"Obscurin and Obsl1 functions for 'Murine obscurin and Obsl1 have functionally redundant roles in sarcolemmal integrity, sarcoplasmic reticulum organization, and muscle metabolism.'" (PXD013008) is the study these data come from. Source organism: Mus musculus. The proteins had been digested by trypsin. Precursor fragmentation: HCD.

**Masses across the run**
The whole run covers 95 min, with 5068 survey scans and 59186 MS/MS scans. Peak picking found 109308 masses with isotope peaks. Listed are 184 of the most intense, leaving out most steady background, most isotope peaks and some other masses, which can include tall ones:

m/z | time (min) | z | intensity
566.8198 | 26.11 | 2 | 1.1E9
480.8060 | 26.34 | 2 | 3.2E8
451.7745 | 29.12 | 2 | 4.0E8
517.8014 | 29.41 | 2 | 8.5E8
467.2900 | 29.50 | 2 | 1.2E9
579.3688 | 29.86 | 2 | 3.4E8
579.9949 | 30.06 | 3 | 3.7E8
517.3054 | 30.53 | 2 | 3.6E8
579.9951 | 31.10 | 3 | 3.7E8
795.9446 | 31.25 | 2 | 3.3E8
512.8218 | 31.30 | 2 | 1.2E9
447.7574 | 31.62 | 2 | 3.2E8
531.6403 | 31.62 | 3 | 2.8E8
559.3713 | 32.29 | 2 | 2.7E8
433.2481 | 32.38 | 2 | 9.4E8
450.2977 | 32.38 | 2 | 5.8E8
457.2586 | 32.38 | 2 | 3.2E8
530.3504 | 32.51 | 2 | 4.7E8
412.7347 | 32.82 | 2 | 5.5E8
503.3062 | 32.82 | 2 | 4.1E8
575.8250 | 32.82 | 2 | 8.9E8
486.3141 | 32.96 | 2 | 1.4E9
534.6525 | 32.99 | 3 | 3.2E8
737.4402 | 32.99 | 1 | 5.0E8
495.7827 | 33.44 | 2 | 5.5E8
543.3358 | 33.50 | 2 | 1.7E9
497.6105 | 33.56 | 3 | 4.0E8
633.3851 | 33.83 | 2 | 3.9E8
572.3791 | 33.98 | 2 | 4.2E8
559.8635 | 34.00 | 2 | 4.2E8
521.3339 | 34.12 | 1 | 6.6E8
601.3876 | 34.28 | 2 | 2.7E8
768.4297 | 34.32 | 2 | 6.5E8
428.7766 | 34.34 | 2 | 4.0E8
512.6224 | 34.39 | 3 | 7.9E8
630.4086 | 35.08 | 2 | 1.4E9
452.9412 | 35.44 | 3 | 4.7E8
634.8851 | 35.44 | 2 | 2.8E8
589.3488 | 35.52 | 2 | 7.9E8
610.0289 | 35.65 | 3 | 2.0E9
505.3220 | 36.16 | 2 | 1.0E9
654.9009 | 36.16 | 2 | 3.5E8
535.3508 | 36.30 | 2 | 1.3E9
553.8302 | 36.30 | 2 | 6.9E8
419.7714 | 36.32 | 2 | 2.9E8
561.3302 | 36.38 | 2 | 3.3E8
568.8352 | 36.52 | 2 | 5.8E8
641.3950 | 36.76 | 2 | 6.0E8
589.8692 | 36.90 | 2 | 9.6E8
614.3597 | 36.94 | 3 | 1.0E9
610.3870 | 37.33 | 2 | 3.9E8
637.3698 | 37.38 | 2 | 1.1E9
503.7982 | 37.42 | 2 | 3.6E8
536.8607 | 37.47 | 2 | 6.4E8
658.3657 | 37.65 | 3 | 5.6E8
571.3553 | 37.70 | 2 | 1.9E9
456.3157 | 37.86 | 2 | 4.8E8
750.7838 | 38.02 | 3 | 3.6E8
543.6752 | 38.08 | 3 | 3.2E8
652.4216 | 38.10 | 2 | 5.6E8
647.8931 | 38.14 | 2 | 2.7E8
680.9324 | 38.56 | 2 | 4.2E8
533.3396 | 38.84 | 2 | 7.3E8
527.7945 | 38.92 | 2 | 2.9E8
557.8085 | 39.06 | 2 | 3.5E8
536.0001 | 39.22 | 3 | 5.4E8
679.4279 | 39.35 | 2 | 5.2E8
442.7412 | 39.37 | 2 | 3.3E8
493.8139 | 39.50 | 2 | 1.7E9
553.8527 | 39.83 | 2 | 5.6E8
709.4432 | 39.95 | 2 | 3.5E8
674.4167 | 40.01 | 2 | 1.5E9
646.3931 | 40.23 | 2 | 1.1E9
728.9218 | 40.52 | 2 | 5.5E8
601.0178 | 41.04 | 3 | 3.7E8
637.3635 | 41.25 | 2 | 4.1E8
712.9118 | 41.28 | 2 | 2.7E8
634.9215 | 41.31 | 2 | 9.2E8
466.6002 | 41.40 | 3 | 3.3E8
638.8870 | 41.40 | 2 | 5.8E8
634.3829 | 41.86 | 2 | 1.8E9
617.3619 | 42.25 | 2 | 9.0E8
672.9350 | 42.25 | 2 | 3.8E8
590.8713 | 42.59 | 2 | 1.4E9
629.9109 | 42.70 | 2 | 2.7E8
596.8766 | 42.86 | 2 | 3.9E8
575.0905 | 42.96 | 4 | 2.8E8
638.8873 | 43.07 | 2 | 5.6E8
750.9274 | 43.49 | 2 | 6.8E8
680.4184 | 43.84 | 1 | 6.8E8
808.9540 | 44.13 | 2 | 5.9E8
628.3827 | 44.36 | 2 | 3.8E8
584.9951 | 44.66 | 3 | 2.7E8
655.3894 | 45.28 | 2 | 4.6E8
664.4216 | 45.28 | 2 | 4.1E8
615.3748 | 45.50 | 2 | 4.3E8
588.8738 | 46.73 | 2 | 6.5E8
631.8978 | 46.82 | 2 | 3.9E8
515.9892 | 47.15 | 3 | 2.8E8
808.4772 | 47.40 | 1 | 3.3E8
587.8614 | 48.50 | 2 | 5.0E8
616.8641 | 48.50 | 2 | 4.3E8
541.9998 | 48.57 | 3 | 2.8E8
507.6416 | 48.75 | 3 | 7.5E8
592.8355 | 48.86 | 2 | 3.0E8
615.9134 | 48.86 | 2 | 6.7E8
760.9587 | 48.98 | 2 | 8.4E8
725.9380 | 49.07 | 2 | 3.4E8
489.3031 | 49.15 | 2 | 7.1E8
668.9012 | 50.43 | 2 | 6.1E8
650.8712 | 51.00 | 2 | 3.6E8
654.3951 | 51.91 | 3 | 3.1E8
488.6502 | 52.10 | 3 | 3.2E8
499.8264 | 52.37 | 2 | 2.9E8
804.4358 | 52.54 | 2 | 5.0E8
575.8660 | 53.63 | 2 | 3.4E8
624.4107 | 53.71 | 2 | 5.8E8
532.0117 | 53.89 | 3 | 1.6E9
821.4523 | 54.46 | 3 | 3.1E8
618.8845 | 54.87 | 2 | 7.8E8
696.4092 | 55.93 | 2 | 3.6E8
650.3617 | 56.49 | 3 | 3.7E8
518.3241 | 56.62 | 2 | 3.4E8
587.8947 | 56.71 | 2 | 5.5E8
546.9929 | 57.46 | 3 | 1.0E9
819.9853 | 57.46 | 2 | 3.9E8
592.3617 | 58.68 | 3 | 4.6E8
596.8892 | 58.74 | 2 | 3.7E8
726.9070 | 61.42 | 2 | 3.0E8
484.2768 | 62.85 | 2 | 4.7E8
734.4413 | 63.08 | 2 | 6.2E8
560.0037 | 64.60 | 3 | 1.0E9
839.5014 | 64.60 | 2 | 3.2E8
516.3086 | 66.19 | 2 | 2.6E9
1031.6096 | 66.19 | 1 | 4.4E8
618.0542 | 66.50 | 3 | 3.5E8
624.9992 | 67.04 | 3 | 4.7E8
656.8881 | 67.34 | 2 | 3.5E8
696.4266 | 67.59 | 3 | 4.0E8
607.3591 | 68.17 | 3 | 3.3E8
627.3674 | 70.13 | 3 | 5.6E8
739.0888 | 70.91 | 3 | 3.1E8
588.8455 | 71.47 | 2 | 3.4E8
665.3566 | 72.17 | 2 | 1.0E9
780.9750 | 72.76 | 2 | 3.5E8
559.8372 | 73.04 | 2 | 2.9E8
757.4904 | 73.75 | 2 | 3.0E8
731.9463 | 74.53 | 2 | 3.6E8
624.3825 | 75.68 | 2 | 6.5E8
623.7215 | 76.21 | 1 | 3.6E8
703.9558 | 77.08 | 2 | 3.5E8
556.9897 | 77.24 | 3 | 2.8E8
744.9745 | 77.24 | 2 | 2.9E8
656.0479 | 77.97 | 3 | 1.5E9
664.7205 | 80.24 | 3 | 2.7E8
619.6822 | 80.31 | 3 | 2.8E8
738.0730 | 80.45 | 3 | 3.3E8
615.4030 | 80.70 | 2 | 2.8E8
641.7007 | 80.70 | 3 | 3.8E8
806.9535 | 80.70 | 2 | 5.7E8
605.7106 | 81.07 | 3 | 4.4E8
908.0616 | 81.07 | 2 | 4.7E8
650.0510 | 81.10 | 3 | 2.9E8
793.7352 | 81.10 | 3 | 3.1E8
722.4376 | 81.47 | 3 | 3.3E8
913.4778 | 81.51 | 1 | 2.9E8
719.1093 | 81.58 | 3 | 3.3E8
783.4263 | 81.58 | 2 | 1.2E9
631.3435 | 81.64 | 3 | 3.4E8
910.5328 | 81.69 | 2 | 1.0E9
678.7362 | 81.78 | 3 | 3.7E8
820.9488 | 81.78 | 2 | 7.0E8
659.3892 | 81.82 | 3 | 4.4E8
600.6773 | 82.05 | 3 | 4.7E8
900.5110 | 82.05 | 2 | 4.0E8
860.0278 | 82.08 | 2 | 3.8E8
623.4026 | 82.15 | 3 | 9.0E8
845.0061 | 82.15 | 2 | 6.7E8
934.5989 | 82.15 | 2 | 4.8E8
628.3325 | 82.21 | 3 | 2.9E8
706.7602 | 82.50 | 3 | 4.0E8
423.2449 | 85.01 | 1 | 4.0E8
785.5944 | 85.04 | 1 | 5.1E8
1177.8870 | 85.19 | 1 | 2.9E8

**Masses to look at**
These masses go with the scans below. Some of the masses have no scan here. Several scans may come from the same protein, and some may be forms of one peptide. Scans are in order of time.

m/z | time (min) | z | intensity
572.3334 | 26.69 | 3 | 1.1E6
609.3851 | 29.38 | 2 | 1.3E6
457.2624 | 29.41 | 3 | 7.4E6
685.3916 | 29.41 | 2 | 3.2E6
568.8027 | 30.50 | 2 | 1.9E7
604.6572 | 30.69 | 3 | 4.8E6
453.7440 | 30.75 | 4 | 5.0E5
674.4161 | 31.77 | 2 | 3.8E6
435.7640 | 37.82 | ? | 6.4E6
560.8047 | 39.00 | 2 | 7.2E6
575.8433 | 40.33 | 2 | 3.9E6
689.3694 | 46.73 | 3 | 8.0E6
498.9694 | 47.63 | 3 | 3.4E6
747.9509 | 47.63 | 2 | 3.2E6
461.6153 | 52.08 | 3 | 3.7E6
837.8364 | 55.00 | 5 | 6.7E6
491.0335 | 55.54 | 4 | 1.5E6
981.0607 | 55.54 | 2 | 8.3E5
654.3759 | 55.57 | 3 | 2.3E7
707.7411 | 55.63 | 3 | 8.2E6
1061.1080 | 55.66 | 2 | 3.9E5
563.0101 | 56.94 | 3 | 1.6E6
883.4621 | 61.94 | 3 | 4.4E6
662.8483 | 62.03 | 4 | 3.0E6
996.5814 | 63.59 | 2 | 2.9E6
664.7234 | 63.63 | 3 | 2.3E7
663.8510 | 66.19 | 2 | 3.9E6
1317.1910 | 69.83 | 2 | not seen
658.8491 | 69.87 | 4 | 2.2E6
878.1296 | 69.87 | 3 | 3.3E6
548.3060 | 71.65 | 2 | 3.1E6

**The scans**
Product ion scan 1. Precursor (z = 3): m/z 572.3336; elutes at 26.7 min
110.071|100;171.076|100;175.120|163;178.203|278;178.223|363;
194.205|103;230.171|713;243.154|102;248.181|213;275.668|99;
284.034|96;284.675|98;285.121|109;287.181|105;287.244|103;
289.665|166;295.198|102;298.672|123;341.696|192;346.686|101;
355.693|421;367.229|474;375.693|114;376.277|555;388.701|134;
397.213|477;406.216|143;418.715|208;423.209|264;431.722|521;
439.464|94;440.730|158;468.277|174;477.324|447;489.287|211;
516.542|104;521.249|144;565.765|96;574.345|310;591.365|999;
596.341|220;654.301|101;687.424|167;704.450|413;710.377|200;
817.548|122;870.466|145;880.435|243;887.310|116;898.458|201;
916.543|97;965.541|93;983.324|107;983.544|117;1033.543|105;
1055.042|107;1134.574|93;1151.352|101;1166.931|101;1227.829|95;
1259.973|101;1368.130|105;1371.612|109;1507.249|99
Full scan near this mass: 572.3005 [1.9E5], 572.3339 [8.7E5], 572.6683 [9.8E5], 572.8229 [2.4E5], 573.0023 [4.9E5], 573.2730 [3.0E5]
Fragment ions: 376.28 (y1+); 477.32 (y2+); 591.37 (y3+); 704.45 (y4+); 367.23 (b1+); 468.28 (b2+); 596.34 (b3+); 298.67 (b3++); 710.38 (b4+); 355.69 (b4++); 406.22 (b5++); 898.46 (b6+); 574.35 (y3-NH3+); 287.18 (y3-H2O++); 687.42 (y4-NH3+); 289.67 (b3-H2O++); 346.69 (b4-H2O++); 397.21 (b5-H2O++); 440.73 (b6-H2O++); 870.47 (a6+); 110.07 (immonium H); 230.17 (tag ion)
Rank 1: (+229.16)-HTQNTSLINTK(+229.16) [confident]

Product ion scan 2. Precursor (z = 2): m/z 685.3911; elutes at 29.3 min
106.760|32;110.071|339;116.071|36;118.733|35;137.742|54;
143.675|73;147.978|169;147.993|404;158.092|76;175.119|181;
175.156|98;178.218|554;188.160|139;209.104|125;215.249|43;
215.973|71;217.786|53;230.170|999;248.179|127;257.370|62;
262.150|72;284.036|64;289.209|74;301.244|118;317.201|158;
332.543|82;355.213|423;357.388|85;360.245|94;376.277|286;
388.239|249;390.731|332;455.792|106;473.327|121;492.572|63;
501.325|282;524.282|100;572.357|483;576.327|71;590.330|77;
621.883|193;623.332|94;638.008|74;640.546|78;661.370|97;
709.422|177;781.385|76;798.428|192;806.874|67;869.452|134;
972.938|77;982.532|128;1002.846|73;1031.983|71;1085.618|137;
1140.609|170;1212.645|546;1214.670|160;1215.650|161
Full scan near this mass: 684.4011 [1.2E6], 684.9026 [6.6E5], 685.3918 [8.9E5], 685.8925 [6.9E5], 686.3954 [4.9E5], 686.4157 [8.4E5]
Fragment ions: 175.12 (y1+); 262.15 (y2+); 590.33 (y5+); 661.37 (y6+); 798.43 (y7+); 869.45 (y8+); 982.53 (y9+); 317.20 (b1+); 388.24 (b2+); 501.33 (b3+); 572.36 (b4+); 709.42 (b5+); 355.21 (b5++); 390.73 (b6++); 158.09 (y1-NH3+); 781.39 (y7-NH3+); 289.21 (a1+); 360.25 (a2+); 473.33 (a3+); 110.07 (immonium H); 230.17 (tag ion)
Rank 1: (+229.16)-SALAHALQSSR [confident]

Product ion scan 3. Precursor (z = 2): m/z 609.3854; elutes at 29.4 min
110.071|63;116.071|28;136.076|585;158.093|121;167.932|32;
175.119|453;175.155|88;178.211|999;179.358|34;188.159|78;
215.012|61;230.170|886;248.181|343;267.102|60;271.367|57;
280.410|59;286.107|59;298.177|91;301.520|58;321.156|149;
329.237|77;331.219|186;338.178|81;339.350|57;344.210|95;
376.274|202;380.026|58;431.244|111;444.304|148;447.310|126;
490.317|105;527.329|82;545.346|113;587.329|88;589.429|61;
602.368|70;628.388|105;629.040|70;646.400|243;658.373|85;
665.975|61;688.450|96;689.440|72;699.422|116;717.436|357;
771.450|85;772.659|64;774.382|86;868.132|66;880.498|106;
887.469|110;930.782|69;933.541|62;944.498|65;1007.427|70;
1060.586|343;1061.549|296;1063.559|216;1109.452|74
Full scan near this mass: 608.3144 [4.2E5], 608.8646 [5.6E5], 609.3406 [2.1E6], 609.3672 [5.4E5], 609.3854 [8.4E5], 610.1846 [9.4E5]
Fragment ions: 376.27 (y1+); 447.31 (y2+); 688.45 (y5+); 344.21 (b1+); 431.24 (b2+); 587.33 (b4+); 658.37 (b5+); 771.45 (b6+); 230.17 (tag ion)
Rank 1: (+229.16)-NSVGALAK(+229.16) [fairly confident]

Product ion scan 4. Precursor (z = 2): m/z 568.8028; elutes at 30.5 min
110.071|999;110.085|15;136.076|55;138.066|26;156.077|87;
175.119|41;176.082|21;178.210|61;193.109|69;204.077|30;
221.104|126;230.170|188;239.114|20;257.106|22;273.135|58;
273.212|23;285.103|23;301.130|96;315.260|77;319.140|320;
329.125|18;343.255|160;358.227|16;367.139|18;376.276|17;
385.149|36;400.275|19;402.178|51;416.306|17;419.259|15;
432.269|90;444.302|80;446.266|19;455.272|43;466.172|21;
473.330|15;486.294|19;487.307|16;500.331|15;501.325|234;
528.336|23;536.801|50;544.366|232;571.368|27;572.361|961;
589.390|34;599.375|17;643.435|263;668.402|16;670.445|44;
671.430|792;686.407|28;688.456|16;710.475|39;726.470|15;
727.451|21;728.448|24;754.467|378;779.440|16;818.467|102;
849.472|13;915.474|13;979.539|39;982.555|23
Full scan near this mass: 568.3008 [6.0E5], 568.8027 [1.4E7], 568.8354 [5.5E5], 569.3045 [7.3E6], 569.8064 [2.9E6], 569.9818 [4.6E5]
Fragment ions: 319.14 (y2+); 466.17 (y3+); 343.26 (b1+); 444.30 (b2+); 501.33 (b3+); 572.36 (b4+); 671.43 (b5+); 818.47 (b6+); 301.13 (y2-H2O+); 402.18 (y3-CH4SO+); 754.47 (b6-CH4SO+); 315.26 (a1+); 416.31 (a2+); 473.33 (a3+); 544.37 (a4+); 643.44 (a5+); 536.80 (precursor-CH4SO++); 257.11 (internal M(+15.99)H-CO); 285.10 (internal M(+15.99)H); 110.07 (immonium H); 136.08 (immonium Y); 230.17 (tag ion)
Rank 1: (+229.16)-LTGAVM(+15.99)HY [confident]

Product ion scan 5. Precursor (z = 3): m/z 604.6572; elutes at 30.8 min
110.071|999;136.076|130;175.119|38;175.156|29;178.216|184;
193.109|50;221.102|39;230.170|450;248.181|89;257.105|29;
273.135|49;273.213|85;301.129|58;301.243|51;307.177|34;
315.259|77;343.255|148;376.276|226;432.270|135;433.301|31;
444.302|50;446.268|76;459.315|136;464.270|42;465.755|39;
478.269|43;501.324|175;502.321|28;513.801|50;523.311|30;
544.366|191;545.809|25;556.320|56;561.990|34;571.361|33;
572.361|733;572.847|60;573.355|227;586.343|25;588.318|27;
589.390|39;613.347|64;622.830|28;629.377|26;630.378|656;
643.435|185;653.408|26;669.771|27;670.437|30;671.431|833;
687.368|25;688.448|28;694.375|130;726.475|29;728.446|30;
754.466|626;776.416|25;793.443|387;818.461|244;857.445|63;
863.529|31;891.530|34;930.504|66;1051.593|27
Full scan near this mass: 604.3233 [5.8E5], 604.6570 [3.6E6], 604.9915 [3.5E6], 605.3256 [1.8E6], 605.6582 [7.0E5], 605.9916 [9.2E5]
Compared with scan 4, this peptide measures about 675.36 Da heavier. The peaks in common include that scan's b1+, b2+, b3+, b4+, b5+ and b6+.
Fragment ions: 376.28 (y1+); 523.31 (y2+); 694.38 (y4+); 857.45 (y5+); 343.26 (b1+); 444.30 (b2+); 501.32 (b3+); 572.36 (b4+); 671.43 (b5+); 818.46 (b6+); 478.27 (b7++); 459.32 (y2-CH4SO+); 573.36 (y3-CH4SO+); 630.38 (y4-CH4SO+); 793.44 (y5-CH4SO+); 930.50 (y6-CH4SO+); 754.47 (b6-CH4SO+); 891.53 (b7-CH4SO+); 315.26 (a1+); 544.37 (a4+); 643.44 (a5+); 273.14 (internal HY-CO); 301.13 (internal HY); 110.07 (immonium H); 136.08 (immonium Y); 230.17 (tag ion)
Rank 1: (+229.16)-LTGAVM(+15.99)HYGNM(+15.99)K(+229.16) [confident]

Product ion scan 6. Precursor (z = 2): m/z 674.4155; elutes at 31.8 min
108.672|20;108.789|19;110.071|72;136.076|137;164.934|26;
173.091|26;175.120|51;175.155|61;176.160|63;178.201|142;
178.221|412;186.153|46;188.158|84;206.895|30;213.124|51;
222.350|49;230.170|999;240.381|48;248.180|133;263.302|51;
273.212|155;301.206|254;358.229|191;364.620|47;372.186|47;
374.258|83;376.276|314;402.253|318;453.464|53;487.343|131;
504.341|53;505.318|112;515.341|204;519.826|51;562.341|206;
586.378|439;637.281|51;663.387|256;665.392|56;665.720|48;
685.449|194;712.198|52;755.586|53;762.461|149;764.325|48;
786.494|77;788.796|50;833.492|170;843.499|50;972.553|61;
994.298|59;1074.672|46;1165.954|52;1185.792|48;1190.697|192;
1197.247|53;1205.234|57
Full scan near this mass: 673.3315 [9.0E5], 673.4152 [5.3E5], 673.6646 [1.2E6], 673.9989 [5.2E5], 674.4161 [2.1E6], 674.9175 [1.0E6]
Fragment ions: 376.28 (y1+); 505.32 (y2+); 562.34 (y3+); 663.39 (y4+); 762.46 (y5+); 833.49 (y6+); 301.21 (b1+); 402.25 (b2+); 515.34 (b3+); 586.38 (b4+); 685.45 (b5+); 786.49 (b6+); 843.50 (b7+); 972.55 (b8+); 273.21 (a1+); 374.26 (a2+); 487.34 (a3+); 230.17 (tag ion)
Rank 1: (+229.16)-ATIAVTGEK(+229.16) [confident]

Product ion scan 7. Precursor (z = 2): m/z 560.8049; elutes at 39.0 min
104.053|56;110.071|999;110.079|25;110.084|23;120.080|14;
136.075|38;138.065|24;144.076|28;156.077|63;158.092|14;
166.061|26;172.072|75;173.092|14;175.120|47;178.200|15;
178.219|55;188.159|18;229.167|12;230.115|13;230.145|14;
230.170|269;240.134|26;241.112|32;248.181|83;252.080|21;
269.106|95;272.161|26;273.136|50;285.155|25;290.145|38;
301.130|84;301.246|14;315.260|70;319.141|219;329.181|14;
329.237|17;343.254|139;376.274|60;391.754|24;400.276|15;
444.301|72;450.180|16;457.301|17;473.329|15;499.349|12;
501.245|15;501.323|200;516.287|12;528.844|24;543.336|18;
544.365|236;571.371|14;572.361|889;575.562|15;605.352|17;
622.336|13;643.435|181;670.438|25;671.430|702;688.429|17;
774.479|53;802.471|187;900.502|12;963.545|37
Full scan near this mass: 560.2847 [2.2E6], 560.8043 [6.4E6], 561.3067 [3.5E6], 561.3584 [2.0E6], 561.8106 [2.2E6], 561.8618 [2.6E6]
Compared with scan 4, the neutral mass is about 16.00 Da lighter. The peaks in common include scan 4's b1+, b2+, b3+, b4+, b5+ and y2+. Moved by the same mass: that scan's b6+ to 802.47, y3+ to 450.18.
Fragment ions: 319.14 (y2+); 450.18 (y3+); 343.25 (b1+); 444.30 (b2+); 501.32 (b3+); 572.36 (b4+); 671.43 (b5+); 802.47 (b6+); 301.13 (y2-H2O+); 315.26 (a1+); 473.33 (a3+); 544.37 (a4+); 643.44 (a5+); 774.48 (a6+); 230.12 (internal TGA); 241.11 (internal MH-CO); 269.11 (internal MH); 329.18 (internal TGAV); 104.05 (immonium M); 110.07 (immonium H); 136.08 (immonium Y); 230.17 (tag ion)
Rank 1: (+229.16)-LTGAVMHY [confident]

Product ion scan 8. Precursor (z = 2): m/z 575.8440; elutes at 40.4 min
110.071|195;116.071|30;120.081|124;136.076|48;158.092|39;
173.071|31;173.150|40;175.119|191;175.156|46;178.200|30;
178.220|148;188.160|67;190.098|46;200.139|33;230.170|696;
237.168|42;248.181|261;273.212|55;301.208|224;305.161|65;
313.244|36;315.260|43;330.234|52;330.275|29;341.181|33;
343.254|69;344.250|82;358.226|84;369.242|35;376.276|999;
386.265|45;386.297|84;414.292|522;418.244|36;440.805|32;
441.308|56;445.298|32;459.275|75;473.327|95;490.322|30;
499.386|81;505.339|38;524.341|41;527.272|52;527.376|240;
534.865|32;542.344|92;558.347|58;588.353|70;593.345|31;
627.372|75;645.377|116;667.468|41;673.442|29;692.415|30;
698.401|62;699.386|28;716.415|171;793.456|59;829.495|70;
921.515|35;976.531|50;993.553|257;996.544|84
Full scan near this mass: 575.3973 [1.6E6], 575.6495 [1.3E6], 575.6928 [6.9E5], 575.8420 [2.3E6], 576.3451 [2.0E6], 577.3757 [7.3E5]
Fragment ions: 175.12 (y1+); 593.35 (y5+); 692.42 (y6+); 793.46 (y7+); 358.23 (b1+); 459.28 (b2+); 558.35 (b3+); 645.38 (b4+); 716.42 (b5+); 829.50 (b6+); 158.09 (y1-NH3+); 305.16 (y2-NH3+); 418.24 (y3-NH3+); 627.37 (b4-H2O+); 698.40 (b5-H2O+); 699.39 (b5-NH3+); 330.23 (a1+); 120.08 (immonium F); 230.17 (tag ion)
Rank 1: (+229.16)-QTVSALFR [confident]

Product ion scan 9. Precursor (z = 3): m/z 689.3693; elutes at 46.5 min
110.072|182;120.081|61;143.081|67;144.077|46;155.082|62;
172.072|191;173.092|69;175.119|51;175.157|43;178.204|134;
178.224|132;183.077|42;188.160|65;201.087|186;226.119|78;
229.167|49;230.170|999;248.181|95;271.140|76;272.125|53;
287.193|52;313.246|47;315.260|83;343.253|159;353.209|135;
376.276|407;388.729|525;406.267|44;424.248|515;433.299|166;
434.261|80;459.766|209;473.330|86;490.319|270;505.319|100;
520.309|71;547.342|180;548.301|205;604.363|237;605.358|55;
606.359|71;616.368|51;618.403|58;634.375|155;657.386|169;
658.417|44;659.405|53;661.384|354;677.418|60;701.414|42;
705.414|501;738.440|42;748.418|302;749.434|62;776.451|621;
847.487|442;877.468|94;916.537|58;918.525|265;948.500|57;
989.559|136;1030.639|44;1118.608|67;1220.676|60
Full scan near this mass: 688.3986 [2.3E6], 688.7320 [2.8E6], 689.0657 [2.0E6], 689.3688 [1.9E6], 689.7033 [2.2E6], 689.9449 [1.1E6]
Fragment ions: 376.28 (y1+); 433.30 (y2+); 547.34 (y4+); 604.36 (y5+); 661.38 (y6+); 748.42 (y7+); 877.47 (y8+); 948.50 (y9+); 343.25 (b1+); 490.32 (b2+); 634.38 (b4+); 705.41 (b5+); 776.45 (b6+); 847.49 (b7+); 918.53 (b8+); 989.56 (b9+); 1118.61 (b10+); 616.37 (b4-H2O+); 315.26 (a1+); 677.42 (a5+); 143.08 (internal AA); 172.07 (internal GGG); 173.09 (internal AE-CO); 183.08 (internal AE-H2O); 201.09 (internal AE); 271.14 (internal GAAA); 272.13 (internal AAE); 120.08 (immonium F); 230.17 (tag ion)
Rank 1: (+229.16)-LFSGAAAAAEAESGGGGGK(+229.16) [confident]

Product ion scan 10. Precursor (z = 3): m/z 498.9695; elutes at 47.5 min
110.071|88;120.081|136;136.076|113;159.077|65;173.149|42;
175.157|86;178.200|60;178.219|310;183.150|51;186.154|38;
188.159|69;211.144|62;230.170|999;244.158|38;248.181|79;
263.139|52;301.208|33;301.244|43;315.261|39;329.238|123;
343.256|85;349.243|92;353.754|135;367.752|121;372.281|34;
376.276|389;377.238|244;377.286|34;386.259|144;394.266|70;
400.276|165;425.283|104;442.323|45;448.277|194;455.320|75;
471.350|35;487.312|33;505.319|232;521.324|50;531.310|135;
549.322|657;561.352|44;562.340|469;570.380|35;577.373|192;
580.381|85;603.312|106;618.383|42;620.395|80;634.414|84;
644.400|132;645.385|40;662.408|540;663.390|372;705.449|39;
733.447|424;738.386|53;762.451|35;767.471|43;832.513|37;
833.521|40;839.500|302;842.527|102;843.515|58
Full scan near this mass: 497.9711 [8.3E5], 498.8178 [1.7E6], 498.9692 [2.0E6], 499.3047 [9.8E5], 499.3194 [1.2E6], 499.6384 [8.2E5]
Against scan 6, the neutral mass is about 147.07 Da heavier. Shared peaks include scan 6's y1+, y2+, y3+, y4+ and y5+. Shifted by that mass: that scan's b1+ to 448.28 (b2+ here), b2+ to 549.32 (b3+ here), b3+ to 662.41 (b4+ here), b4+ to 733.45 (b5+ here), b5+ to 832.51 (b6+ here).
Fragment ions: 376.28 (y1+); 505.32 (y2+); 562.34 (y3+); 663.39 (y4+); 762.45 (y5+); 377.24 (b1+); 448.28 (b2+); 549.32 (b3+); 662.41 (b4+); 733.45 (b5+); 832.51 (b6+); 487.31 (y2-H2O+); 244.16 (y2-H2O++); 645.39 (y4-H2O+); 531.31 (b3-H2O+); 644.40 (b4-H2O+); 349.24 (a1+); 521.32 (a3+); 634.41 (a4+); 705.45 (a5+); 159.08 (internal TG); 120.08 (immonium F); 230.17 (tag ion)
Rank 1: (+229.16)-FATIAVTGEK(+229.16) [confident]

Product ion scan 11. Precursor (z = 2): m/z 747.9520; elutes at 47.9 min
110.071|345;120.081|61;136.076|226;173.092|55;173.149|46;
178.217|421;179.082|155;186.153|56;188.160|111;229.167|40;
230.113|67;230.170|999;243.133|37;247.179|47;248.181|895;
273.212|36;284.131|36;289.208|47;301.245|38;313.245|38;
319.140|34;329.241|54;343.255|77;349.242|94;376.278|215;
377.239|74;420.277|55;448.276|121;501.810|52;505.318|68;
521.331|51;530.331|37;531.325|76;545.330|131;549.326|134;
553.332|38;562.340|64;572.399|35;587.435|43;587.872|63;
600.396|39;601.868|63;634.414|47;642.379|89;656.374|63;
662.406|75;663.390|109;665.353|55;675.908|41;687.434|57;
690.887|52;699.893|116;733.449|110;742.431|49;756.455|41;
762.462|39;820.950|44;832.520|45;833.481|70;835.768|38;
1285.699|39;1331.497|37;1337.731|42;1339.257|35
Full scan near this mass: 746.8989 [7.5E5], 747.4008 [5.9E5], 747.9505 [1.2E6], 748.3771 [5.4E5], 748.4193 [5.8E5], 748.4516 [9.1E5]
The same neutral mass as scan 10, in a different charge state and at about the same time. Recurring here: scan 10's b4+, b5+, b6+, y1+, y2+, y3+, y4+ and y5+.
Fragment ions: 376.28 (y1+); 505.32 (y2+); 562.34 (y3+); 663.39 (y4+); 762.46 (y5+); 833.48 (y6+); 377.24 (b1+); 448.28 (b2+); 549.33 (b3+); 662.41 (b4+); 733.45 (b5+); 832.52 (b6+); 349.24 (a1+); 420.28 (a2+); 521.33 (a3+); 634.41 (a4+); 120.08 (immonium F); 230.17 (tag ion)
Rank 1: (+229.16)-FATIAVTGEK(+229.16) [confident]

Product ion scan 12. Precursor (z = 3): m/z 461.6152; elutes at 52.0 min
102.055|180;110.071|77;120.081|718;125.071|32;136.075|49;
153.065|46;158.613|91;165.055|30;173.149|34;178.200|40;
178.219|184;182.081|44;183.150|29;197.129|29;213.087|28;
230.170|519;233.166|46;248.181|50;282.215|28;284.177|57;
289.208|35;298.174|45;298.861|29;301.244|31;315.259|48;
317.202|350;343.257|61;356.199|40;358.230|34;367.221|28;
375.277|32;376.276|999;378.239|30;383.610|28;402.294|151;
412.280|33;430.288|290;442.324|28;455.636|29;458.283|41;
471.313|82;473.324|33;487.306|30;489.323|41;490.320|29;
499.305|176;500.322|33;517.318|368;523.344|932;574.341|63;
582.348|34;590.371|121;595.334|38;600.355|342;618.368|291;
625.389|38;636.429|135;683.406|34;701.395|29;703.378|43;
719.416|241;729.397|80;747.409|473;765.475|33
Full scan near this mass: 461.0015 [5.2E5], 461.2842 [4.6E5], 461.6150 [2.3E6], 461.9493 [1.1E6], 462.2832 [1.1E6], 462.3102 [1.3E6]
Fragment ions: 376.28 (y1+); 523.34 (y2+); 636.43 (y3+); 765.48 (y4+); 317.20 (b1+); 430.29 (b2+); 517.32 (b3+); 618.37 (b4+); 747.41 (b5+); 412.28 (b2-H2O+); 499.31 (b3-H2O+); 600.36 (b4-H2O+); 729.40 (b5-H2O+); 289.21 (a1+); 402.29 (a2+); 489.32 (a3+); 590.37 (a4+); 719.42 (a5+); 102.06 (immonium E); 120.08 (immonium F); 230.17 (tag ion)
Rank 1: (+229.16)-SLSTELFK(+229.16) [tentative]; (+229.16)-SLSTEIFK(+229.16) [tentative]

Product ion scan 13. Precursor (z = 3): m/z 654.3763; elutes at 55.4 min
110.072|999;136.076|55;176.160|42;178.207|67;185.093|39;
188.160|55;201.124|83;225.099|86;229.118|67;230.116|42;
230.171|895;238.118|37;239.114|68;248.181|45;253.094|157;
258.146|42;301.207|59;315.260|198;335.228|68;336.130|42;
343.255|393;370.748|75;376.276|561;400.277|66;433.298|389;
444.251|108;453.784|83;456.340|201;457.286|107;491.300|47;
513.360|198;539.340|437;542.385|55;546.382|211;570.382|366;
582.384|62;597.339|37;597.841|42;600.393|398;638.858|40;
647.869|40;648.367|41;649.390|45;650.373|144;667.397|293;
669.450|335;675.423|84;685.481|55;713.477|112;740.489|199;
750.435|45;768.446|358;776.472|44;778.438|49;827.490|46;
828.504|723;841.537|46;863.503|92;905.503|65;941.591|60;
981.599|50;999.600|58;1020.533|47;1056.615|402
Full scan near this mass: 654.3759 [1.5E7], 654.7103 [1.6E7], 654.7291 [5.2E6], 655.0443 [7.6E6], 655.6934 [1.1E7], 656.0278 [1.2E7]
Fragment ions: 376.28 (y1+); 539.34 (y2+); 667.40 (y3+); 768.45 (y4+); 905.50 (y5+); 1020.53 (y6+); 343.26 (b1+); 456.34 (b2+); 513.36 (b3+); 600.39 (b4+); 713.48 (b5+); 828.50 (b6+); 941.59 (b7+); 1056.62 (b8+); 597.34 (b9++); 647.87 (b10++); 649.39 (y3-H2O+); 650.37 (y3-NH3+); 750.44 (y4-H2O+); 444.25 (y5-H2O++); 582.38 (b4-H2O+); 638.86 (b10-H2O++); 315.26 (a1+); 685.48 (a5+); 648.37 (precursor-H2O+++); 201.12 (internal SI); 225.10 (internal DH-CO); 229.12 (internal ID); 230.12 (internal TQ); 239.11 (internal HT); 253.09 (internal DH); 258.15 (internal LGS); 110.07 (immonium H); 136.08 (immonium Y); 230.17 (tag ion); 597.84 (b9++ isotope)
Rank 1: (+229.16)-LLGSIDIDHTQYK(+229.16) [confident]
Probable second peptide in the scan: (+229.16)-AVGIVATTGVSTEIGK(+229.16), 3+, precursor 654.39. Ions: 400.28 (b2+); 433.30 (y2+); 546.38 (y3+); 570.38 (b4+); 669.45 (b5+); 675.42 (y4+); 740.49 (b6+); 776.47 (y5+); 841.54 (b7+); 863.50 (y6+); 999.60 (b9+)

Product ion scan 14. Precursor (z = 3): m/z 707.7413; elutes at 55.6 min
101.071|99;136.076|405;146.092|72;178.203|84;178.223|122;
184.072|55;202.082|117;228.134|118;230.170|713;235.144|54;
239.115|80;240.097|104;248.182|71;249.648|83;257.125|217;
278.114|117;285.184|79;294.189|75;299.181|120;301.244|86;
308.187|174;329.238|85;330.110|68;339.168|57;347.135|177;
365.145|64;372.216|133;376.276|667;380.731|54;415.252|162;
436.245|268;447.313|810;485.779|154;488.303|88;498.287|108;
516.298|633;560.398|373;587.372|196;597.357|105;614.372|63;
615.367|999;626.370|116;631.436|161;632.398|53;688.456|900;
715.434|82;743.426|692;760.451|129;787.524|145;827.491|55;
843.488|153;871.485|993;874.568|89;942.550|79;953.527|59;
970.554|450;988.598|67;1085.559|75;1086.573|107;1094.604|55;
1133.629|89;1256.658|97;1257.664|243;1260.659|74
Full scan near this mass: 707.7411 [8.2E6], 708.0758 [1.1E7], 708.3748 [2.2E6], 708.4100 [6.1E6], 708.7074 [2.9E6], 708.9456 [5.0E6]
Relative to scan 3, this peptide measures about 903.45 Da heavier. Shared peaks include that scan's y1+, y2+ and y5+.
Fragment ions: 376.28 (y1+); 447.31 (y2+); 560.40 (y3+); 631.44 (y4+); 688.46 (y5+); 787.52 (y6+); 988.60 (y8+); 415.25 (b2+); 516.30 (b3+); 615.37 (b4+); 743.43 (b5+); 871.49 (b6+); 970.55 (b7+); 498.29 (b3-H2O+); 597.36 (b4-H2O+); 953.53 (b7-NH3+); 488.30 (a3+); 587.37 (a4+); 715.43 (a5+); 843.49 (a6+); 184.07 (internal NS-H2O); 202.08 (internal NS); 228.13 (internal VQ); 257.13 (internal QQ); 278.11 (internal YN); 347.14 (internal YNS-H2O); 365.15 (internal YNS); 101.07 (immonium Q); 136.08 (immonium Y); 230.17 (tag ion)
Rank 1: (+229.16)-GQTVQQVYNSVGALAK(+229.16) [confident]

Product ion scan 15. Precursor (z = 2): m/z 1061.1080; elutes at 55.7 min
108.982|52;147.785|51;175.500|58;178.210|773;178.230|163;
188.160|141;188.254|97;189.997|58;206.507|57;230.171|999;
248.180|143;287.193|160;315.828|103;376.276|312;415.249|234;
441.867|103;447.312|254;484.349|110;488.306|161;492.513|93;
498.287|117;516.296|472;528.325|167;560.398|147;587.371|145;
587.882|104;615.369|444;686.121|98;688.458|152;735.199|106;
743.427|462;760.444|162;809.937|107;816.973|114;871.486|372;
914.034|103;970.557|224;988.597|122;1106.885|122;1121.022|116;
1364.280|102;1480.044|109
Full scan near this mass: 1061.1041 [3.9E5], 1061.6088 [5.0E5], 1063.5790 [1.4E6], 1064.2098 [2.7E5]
The same neutral mass as scan 14, in a different charge state and at about the same time. Recurring here: that scan's b5+, b6+, b7+, y1+, y2+, y3+, y5+ and y8+.
Fragment ions: 376.28 (y1+); 447.31 (y2+); 560.40 (y3+); 688.46 (y5+); 988.60 (y8+); 287.19 (b1+); 415.25 (b2+); 516.30 (b3+); 615.37 (b4+); 743.43 (b5+); 871.49 (b6+); 970.56 (b7+); 498.29 (b3-H2O+); 488.31 (a3+); 587.37 (a4+); 230.17 (tag ion)
Rank 1: (+229.16)-GQTVQQVYNSVGALAK(+229.16) [confident]

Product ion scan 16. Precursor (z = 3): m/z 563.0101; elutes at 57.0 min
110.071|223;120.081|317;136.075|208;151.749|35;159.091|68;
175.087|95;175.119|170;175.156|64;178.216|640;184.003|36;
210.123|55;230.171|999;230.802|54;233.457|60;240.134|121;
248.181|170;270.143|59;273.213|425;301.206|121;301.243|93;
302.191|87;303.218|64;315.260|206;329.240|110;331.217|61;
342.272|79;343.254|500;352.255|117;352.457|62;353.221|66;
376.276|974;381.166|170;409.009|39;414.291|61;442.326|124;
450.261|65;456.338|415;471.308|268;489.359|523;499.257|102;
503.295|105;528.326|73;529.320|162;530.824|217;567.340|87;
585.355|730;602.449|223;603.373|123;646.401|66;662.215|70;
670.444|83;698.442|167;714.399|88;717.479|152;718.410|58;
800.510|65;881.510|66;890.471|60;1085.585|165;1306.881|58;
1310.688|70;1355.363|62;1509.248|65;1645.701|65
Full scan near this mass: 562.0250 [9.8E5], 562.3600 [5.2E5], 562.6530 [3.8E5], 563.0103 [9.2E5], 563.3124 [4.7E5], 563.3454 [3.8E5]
Fragment ions: 376.28 (y1+); 489.36 (y2+); 602.45 (y3+); 717.48 (y4+); 343.25 (b1+); 471.31 (b2+); 585.36 (b3+); 698.44 (b4+); 1085.59 (b8+); 567.34 (b3-H2O+); 881.51 (b6-H2O+); 315.26 (a1+); 670.44 (a4+); 230.17 (tag ion)
Rank 1: (+229.16)-LQNLNSADLLK(+229.16) [confident]

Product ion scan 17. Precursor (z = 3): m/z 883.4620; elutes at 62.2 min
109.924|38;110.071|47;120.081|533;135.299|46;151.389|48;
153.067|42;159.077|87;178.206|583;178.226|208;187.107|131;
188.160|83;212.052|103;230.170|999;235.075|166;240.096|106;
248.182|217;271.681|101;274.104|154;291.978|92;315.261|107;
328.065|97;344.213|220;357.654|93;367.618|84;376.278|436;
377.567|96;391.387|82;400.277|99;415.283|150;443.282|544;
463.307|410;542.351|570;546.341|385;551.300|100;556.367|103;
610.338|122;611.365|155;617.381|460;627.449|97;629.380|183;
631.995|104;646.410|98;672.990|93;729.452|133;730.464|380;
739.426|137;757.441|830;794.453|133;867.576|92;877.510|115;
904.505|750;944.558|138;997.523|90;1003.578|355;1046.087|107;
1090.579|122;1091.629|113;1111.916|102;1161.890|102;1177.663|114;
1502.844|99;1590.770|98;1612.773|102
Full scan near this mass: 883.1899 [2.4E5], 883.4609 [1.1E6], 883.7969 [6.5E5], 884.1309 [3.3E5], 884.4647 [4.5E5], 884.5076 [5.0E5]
Fragment ions: 376.28 (y1+); 463.31 (y2+); 610.34 (y3+); 794.45 (y5+); 344.21 (b1+); 443.28 (b2+); 542.35 (b3+); 629.38 (b4+); 757.44 (b5+); 904.51 (b6+); 1003.58 (b7+); 1177.66 (b9+); 546.34 (y3-CH4SO+); 617.38 (y4-CH4SO+); 730.46 (y5-CH4SO+); 944.56 (y7-CH4SO+); 611.37 (b4-H2O+); 739.43 (b5-H2O+); 415.28 (a2+); 159.08 (internal SA); 187.11 (internal VS); 235.08 (internal SM(+15.99)); 274.10 (internal SAD); 120.08 (immonium F); 230.17 (tag ion)
Rank 1: (+229.16)-NVVSQFVSSM(+15.99)SASADVLAM(+15.99)SK(+229.16) [confident]

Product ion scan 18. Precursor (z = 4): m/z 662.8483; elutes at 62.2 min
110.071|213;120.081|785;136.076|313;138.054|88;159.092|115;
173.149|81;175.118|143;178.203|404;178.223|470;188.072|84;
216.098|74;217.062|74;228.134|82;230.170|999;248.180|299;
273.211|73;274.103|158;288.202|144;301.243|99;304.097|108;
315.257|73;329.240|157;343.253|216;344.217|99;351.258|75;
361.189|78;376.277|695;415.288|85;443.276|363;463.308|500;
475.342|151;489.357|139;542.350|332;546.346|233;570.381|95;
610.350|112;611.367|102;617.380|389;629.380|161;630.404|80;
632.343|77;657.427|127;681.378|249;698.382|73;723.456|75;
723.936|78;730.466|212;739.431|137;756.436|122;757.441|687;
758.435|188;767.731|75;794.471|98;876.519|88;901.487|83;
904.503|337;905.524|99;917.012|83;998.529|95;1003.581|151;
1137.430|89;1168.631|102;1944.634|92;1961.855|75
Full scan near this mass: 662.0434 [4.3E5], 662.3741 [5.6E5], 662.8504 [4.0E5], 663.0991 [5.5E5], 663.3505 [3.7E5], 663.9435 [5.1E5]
Same neutral mass as scan 17, at another charge and at about the same time. Shared peaks include that scan's b4+, b5+, b6+, b7+, y1+, y2+, y3+ and y5+.
Fragment ions: 376.28 (y1+); 463.31 (y2+); 610.35 (y3+); 681.38 (y4+); 794.47 (y5+); 344.22 (b1+); 443.28 (b2+); 542.35 (b3+); 629.38 (b4+); 757.44 (b5+); 904.50 (b6+); 1003.58 (b7+); 546.35 (y3-CH4SO+); 617.38 (y4-CH4SO+); 730.47 (y5-CH4SO+); 876.52 (y6-NH3+); 611.37 (b4-H2O+); 739.43 (b5-H2O+); 415.29 (a2+); 216.10 (internal SQ); 274.10 (internal SAD); 120.08 (immonium F); 230.17 (tag ion)
Rank 1: (+229.16)-NVVSQFVSSM(+15.99)SASADVLAM(+15.99)SK(+229.16) [confident]

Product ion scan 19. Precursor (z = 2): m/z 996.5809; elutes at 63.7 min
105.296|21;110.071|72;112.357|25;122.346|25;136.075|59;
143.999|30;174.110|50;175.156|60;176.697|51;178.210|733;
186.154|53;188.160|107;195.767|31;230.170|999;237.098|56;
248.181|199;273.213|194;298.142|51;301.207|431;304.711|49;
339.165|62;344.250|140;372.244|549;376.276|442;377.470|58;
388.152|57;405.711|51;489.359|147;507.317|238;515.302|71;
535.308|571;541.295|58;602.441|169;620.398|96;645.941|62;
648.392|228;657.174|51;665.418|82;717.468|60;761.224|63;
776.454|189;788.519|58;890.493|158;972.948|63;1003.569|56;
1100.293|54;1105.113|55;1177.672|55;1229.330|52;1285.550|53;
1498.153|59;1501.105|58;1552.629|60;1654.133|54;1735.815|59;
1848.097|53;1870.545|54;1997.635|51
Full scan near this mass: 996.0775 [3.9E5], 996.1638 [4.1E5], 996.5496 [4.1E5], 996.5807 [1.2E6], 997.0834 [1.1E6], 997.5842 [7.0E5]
Compared with scan 16, this peptide measures about 305.14 Da heavier. The peaks in common include scan 16's y1+, y2+, y3+ and y4+. Moved by the same mass: that scan's b1+ to 648.39 (b4+ here), b2+ to 776.45 (b5+ here), b3+ to 890.49 (b6+ here), b4+ to 1003.57 (b7+ here).
Fragment ions: 376.28 (y1+); 489.36 (y2+); 602.44 (y3+); 717.47 (y4+); 301.21 (b1+); 372.24 (b2+); 535.31 (b3+); 648.39 (b4+); 776.45 (b5+); 890.49 (b6+); 1003.57 (b7+); 273.21 (a1+); 344.25 (a2+); 507.32 (a3+); 620.40 (a4+); 136.08 (immonium Y); 230.17 (tag ion)
Rank 1: (+229.16)-AAYLQNLNSADLLK(+229.16) [confident]

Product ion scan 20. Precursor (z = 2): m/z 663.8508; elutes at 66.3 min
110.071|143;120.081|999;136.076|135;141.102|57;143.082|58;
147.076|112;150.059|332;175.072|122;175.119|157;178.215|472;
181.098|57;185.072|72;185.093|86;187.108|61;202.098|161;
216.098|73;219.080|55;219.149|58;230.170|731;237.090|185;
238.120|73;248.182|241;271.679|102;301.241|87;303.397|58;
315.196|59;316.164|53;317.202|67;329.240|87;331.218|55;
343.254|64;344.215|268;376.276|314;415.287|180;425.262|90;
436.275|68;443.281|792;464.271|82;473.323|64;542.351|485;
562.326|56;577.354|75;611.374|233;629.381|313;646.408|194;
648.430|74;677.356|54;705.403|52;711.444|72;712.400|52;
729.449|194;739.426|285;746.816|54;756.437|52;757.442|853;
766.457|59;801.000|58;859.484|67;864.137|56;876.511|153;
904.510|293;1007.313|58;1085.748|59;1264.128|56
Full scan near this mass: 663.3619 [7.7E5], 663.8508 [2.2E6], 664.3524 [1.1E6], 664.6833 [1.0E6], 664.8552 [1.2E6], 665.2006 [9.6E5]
Against scan 18, this peptide measures about 1321.68 Da lighter. Shared peaks include that scan's b1+, b2+, b3+, b4+, b5+ and b6+.
Fragment ions: 150.06 (y1+); 237.09 (y2+); 344.22 (b1+); 443.28 (b2+); 542.35 (b3+); 629.38 (b4+); 757.44 (b5+); 904.51 (b6+); 219.08 (y2-H2O+); 611.37 (b4-H2O+); 739.43 (b5-H2O+); 415.29 (a2+); 729.45 (a5+); 876.51 (a6+); 147.08 (internal SS-CO); 175.07 (internal SS); 187.11 (internal VS); 216.10 (internal SQ); 120.08 (immonium F); 230.17 (tag ion)
Rank 1: (+229.16)-NVVSQFVSSM [confident]

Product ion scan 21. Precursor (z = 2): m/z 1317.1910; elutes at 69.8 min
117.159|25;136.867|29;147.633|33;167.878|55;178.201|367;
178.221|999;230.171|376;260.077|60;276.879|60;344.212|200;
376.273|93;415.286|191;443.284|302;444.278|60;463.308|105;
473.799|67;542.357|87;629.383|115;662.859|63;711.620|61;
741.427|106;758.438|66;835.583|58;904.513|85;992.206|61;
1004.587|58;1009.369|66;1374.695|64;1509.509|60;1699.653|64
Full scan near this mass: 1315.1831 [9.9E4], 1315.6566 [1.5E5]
Fragment ions: 376.27 (y1+); 463.31 (y2+); 662.86 (y11++); 344.21 (b1+); 443.28 (b2+); 542.36 (b3+); 629.38 (b4+); 904.51 (b6+); 415.29 (a2+); 230.17 (tag ion)
Rank 1: (+229.16)-NVVSQFVSSMSASADVLAM(+15.99)SK(+229.16) at M+1 [tentative]; (+229.16)-NVVSQFVSSM(+15.99)SASADVLAMSK(+229.16) at M+1 [doubtful]

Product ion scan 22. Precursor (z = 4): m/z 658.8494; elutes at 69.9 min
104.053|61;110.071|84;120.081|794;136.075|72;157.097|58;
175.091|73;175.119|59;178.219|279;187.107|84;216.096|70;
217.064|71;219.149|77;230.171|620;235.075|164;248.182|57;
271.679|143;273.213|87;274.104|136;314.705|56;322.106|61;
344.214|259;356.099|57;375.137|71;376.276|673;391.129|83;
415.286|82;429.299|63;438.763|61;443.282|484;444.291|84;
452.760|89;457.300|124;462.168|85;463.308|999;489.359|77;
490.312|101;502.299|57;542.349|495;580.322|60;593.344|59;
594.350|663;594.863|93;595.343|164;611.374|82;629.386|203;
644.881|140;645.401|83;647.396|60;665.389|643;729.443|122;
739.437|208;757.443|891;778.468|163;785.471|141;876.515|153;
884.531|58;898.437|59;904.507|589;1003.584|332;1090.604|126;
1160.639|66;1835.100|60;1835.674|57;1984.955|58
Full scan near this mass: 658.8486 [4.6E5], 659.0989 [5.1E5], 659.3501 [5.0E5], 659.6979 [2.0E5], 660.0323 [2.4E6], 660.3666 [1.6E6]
Relative to scan 18, the neutral mass is about 16.00 Da lighter. Shared peaks include scan 18's b2+, b3+, b4+, b5+, b6+, b7+, y1+ and y2+. Shifted by that mass: scan 18's y3+ to 594.35, y4+ to 665.39, y5+ to 778.47.
Fragment ions: 376.28 (y1+); 463.31 (y2+); 594.35 (y3+); 665.39 (y4+); 778.47 (y5+); 344.21 (b1+); 443.28 (b2+); 542.35 (b3+); 629.39 (b4+); 757.44 (b5+); 904.51 (b6+); 1003.58 (b7+); 1090.60 (b8+); 611.37 (b4-H2O+); 739.44 (b5-H2O+); 415.29 (a2+); 729.44 (a5+); 876.52 (a6+); 187.11 (internal VS); 216.10 (internal SQ); 217.06 (internal SM(+15.99)-H2O); 235.08 (internal SM(+15.99)); 274.10 (internal SAD); 322.11 (internal SSM(+15.99)); 104.05 (immonium M); 120.08 (immonium F); 230.17 (tag ion)
Rank 1: (+229.16)-NVVSQFVSSM(+15.99)SASADVLAMSK(+229.16) [confident]

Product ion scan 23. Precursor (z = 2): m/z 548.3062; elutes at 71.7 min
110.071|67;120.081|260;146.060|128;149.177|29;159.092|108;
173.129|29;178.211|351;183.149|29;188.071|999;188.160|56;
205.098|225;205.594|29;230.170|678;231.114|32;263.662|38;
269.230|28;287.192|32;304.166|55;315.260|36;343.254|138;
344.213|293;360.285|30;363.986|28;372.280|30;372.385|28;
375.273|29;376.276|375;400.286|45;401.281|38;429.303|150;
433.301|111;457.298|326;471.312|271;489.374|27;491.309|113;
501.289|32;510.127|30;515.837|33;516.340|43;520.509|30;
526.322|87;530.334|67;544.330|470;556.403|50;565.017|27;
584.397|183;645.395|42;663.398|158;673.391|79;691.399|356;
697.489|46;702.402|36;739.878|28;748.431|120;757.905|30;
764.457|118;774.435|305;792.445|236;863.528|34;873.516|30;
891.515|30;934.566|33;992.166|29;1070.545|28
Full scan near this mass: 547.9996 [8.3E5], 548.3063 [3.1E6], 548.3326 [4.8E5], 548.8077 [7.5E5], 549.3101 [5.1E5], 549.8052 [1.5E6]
Fragment ions: 205.10 (y1+); 304.17 (y2+); 344.21 (b1+); 457.30 (b2+); 544.33 (b3+); 691.40 (b4+); 792.45 (b5+); 891.52 (b6+); 526.32 (b3-H2O+); 673.39 (b4-H2O+); 774.44 (b5-H2O+); 429.30 (a2+); 516.34 (a3+); 764.46 (a5+); 120.08 (immonium F); 159.09 (immonium W); 230.17 (tag ion)
Rank 1: (+229.16)-NISFTVW [confident]

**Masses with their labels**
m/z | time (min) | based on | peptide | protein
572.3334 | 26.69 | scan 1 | (+229.16)-HTQNTSLINTK(+229.16) | Myh1 (or a close relative)
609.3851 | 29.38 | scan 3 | (+229.16)-NSVGALAK(+229.16) | Myh1 (or a close relative)
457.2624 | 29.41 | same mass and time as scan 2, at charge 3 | (+229.16)-SALAHALQSSR | Myh1
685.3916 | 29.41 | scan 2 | (+229.16)-SALAHALQSSR | Myh1
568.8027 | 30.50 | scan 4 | (+229.16)-LTGAVM(+15.99)HY | Myh1 (or a close relative)
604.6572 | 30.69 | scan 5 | (+229.16)-LTGAVM(+15.99)HYGNM(+15.99)K(+229.16) | Myh1 (or a close relative)
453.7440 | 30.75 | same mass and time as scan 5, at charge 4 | (+229.16)-LTGAVM(+15.99)HYGNM(+15.99)K(+229.16) | Myh1 (or a close relative)
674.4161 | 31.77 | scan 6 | (+229.16)-ATIAVTGEK(+229.16) | Myh1
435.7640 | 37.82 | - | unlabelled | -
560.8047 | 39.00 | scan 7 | (+229.16)-LTGAVMHY | Myh1 (or a close relative)
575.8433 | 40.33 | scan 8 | (+229.16)-QTVSALFR | Myh1 (or a close relative)
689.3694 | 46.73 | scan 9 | (+229.16)-LFSGAAAAAEAESGGGGGK(+229.16) | Myh1
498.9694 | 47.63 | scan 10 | (+229.16)-FATIAVTGEK(+229.16) | Myh1
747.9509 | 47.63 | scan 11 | (+229.16)-FATIAVTGEK(+229.16) | Myh1
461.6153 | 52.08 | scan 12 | (+229.16)-SLSTELFK(+229.16) (I or L uncertain) | Myh1 (or a close relative)
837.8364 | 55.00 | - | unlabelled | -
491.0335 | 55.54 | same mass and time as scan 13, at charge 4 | (+229.16)-LLGSIDIDHTQYK(+229.16) | Myh1 (or a close relative)
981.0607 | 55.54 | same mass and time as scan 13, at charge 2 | (+229.16)-LLGSIDIDHTQYK(+229.16) | Myh1 (or a close relative)
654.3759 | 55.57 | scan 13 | (+229.16)-LLGSIDIDHTQYK(+229.16) | Myh1 (or a close relative)
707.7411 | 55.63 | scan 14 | (+229.16)-GQTVQQVYNSVGALAK(+229.16) | Myh1 (or a close relative)
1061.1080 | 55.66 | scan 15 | (+229.16)-GQTVQQVYNSVGALAK(+229.16) | Myh1 (or a close relative)
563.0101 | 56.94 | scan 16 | (+229.16)-LQNLNSADLLK(+229.16) | Myh1
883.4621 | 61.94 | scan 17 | (+229.16)-NVVSQFVSSM(+15.99)SASADVLAM(+15.99)SK(+229.16) | Uqcrfs1
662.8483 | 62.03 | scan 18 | (+229.16)-NVVSQFVSSM(+15.99)SASADVLAM(+15.99)SK(+229.16) | Uqcrfs1
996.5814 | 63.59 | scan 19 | (+229.16)-AAYLQNLNSADLLK(+229.16) | Myh1
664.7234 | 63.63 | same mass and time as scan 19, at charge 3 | (+229.16)-AAYLQNLNSADLLK(+229.16) | Myh1
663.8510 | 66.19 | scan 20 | (+229.16)-NVVSQFVSSM | Uqcrfs1
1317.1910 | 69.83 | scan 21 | (+229.16)-NVVSQFVSSMSASADVLAM(+15.99)SK(+229.16) at M+1 (site uncertain) | Uqcrfs1
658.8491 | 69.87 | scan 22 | (+229.16)-NVVSQFVSSM(+15.99)SASADVLAMSK(+229.16) | Uqcrfs1
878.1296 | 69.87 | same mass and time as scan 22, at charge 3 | (+229.16)-NVVSQFVSSM(+15.99)SASADVLAMSK(+229.16) | Uqcrfs1
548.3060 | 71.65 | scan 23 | (+229.16)-NISFTVW | Arf1 (or a close relative)

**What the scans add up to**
- Scans 1, 2, 3, 4, 5, 6, 7, 8, 9, 10, 11, 12, 13, 14, 15, 16 and 19: 14 peptides of Myosin-1 (Myh1, Q5SX40). These scans cover residues 196-205, 355-366, 387-400, 417-432, 623-641, 652-659, 752-764, 1334-1344, 1483-1490 and 1724-1734 of its 1942 residues. 8 of the peptides could also come from a close relative.
- Scans 17, 18, 20, 21 and 22: 2 peptides of Cytochrome b-c1 complex subunit Rieske, mitochondrial (Uqcrfs1, Q9CR68). These scans cover residues 131-151 of its 274 residues.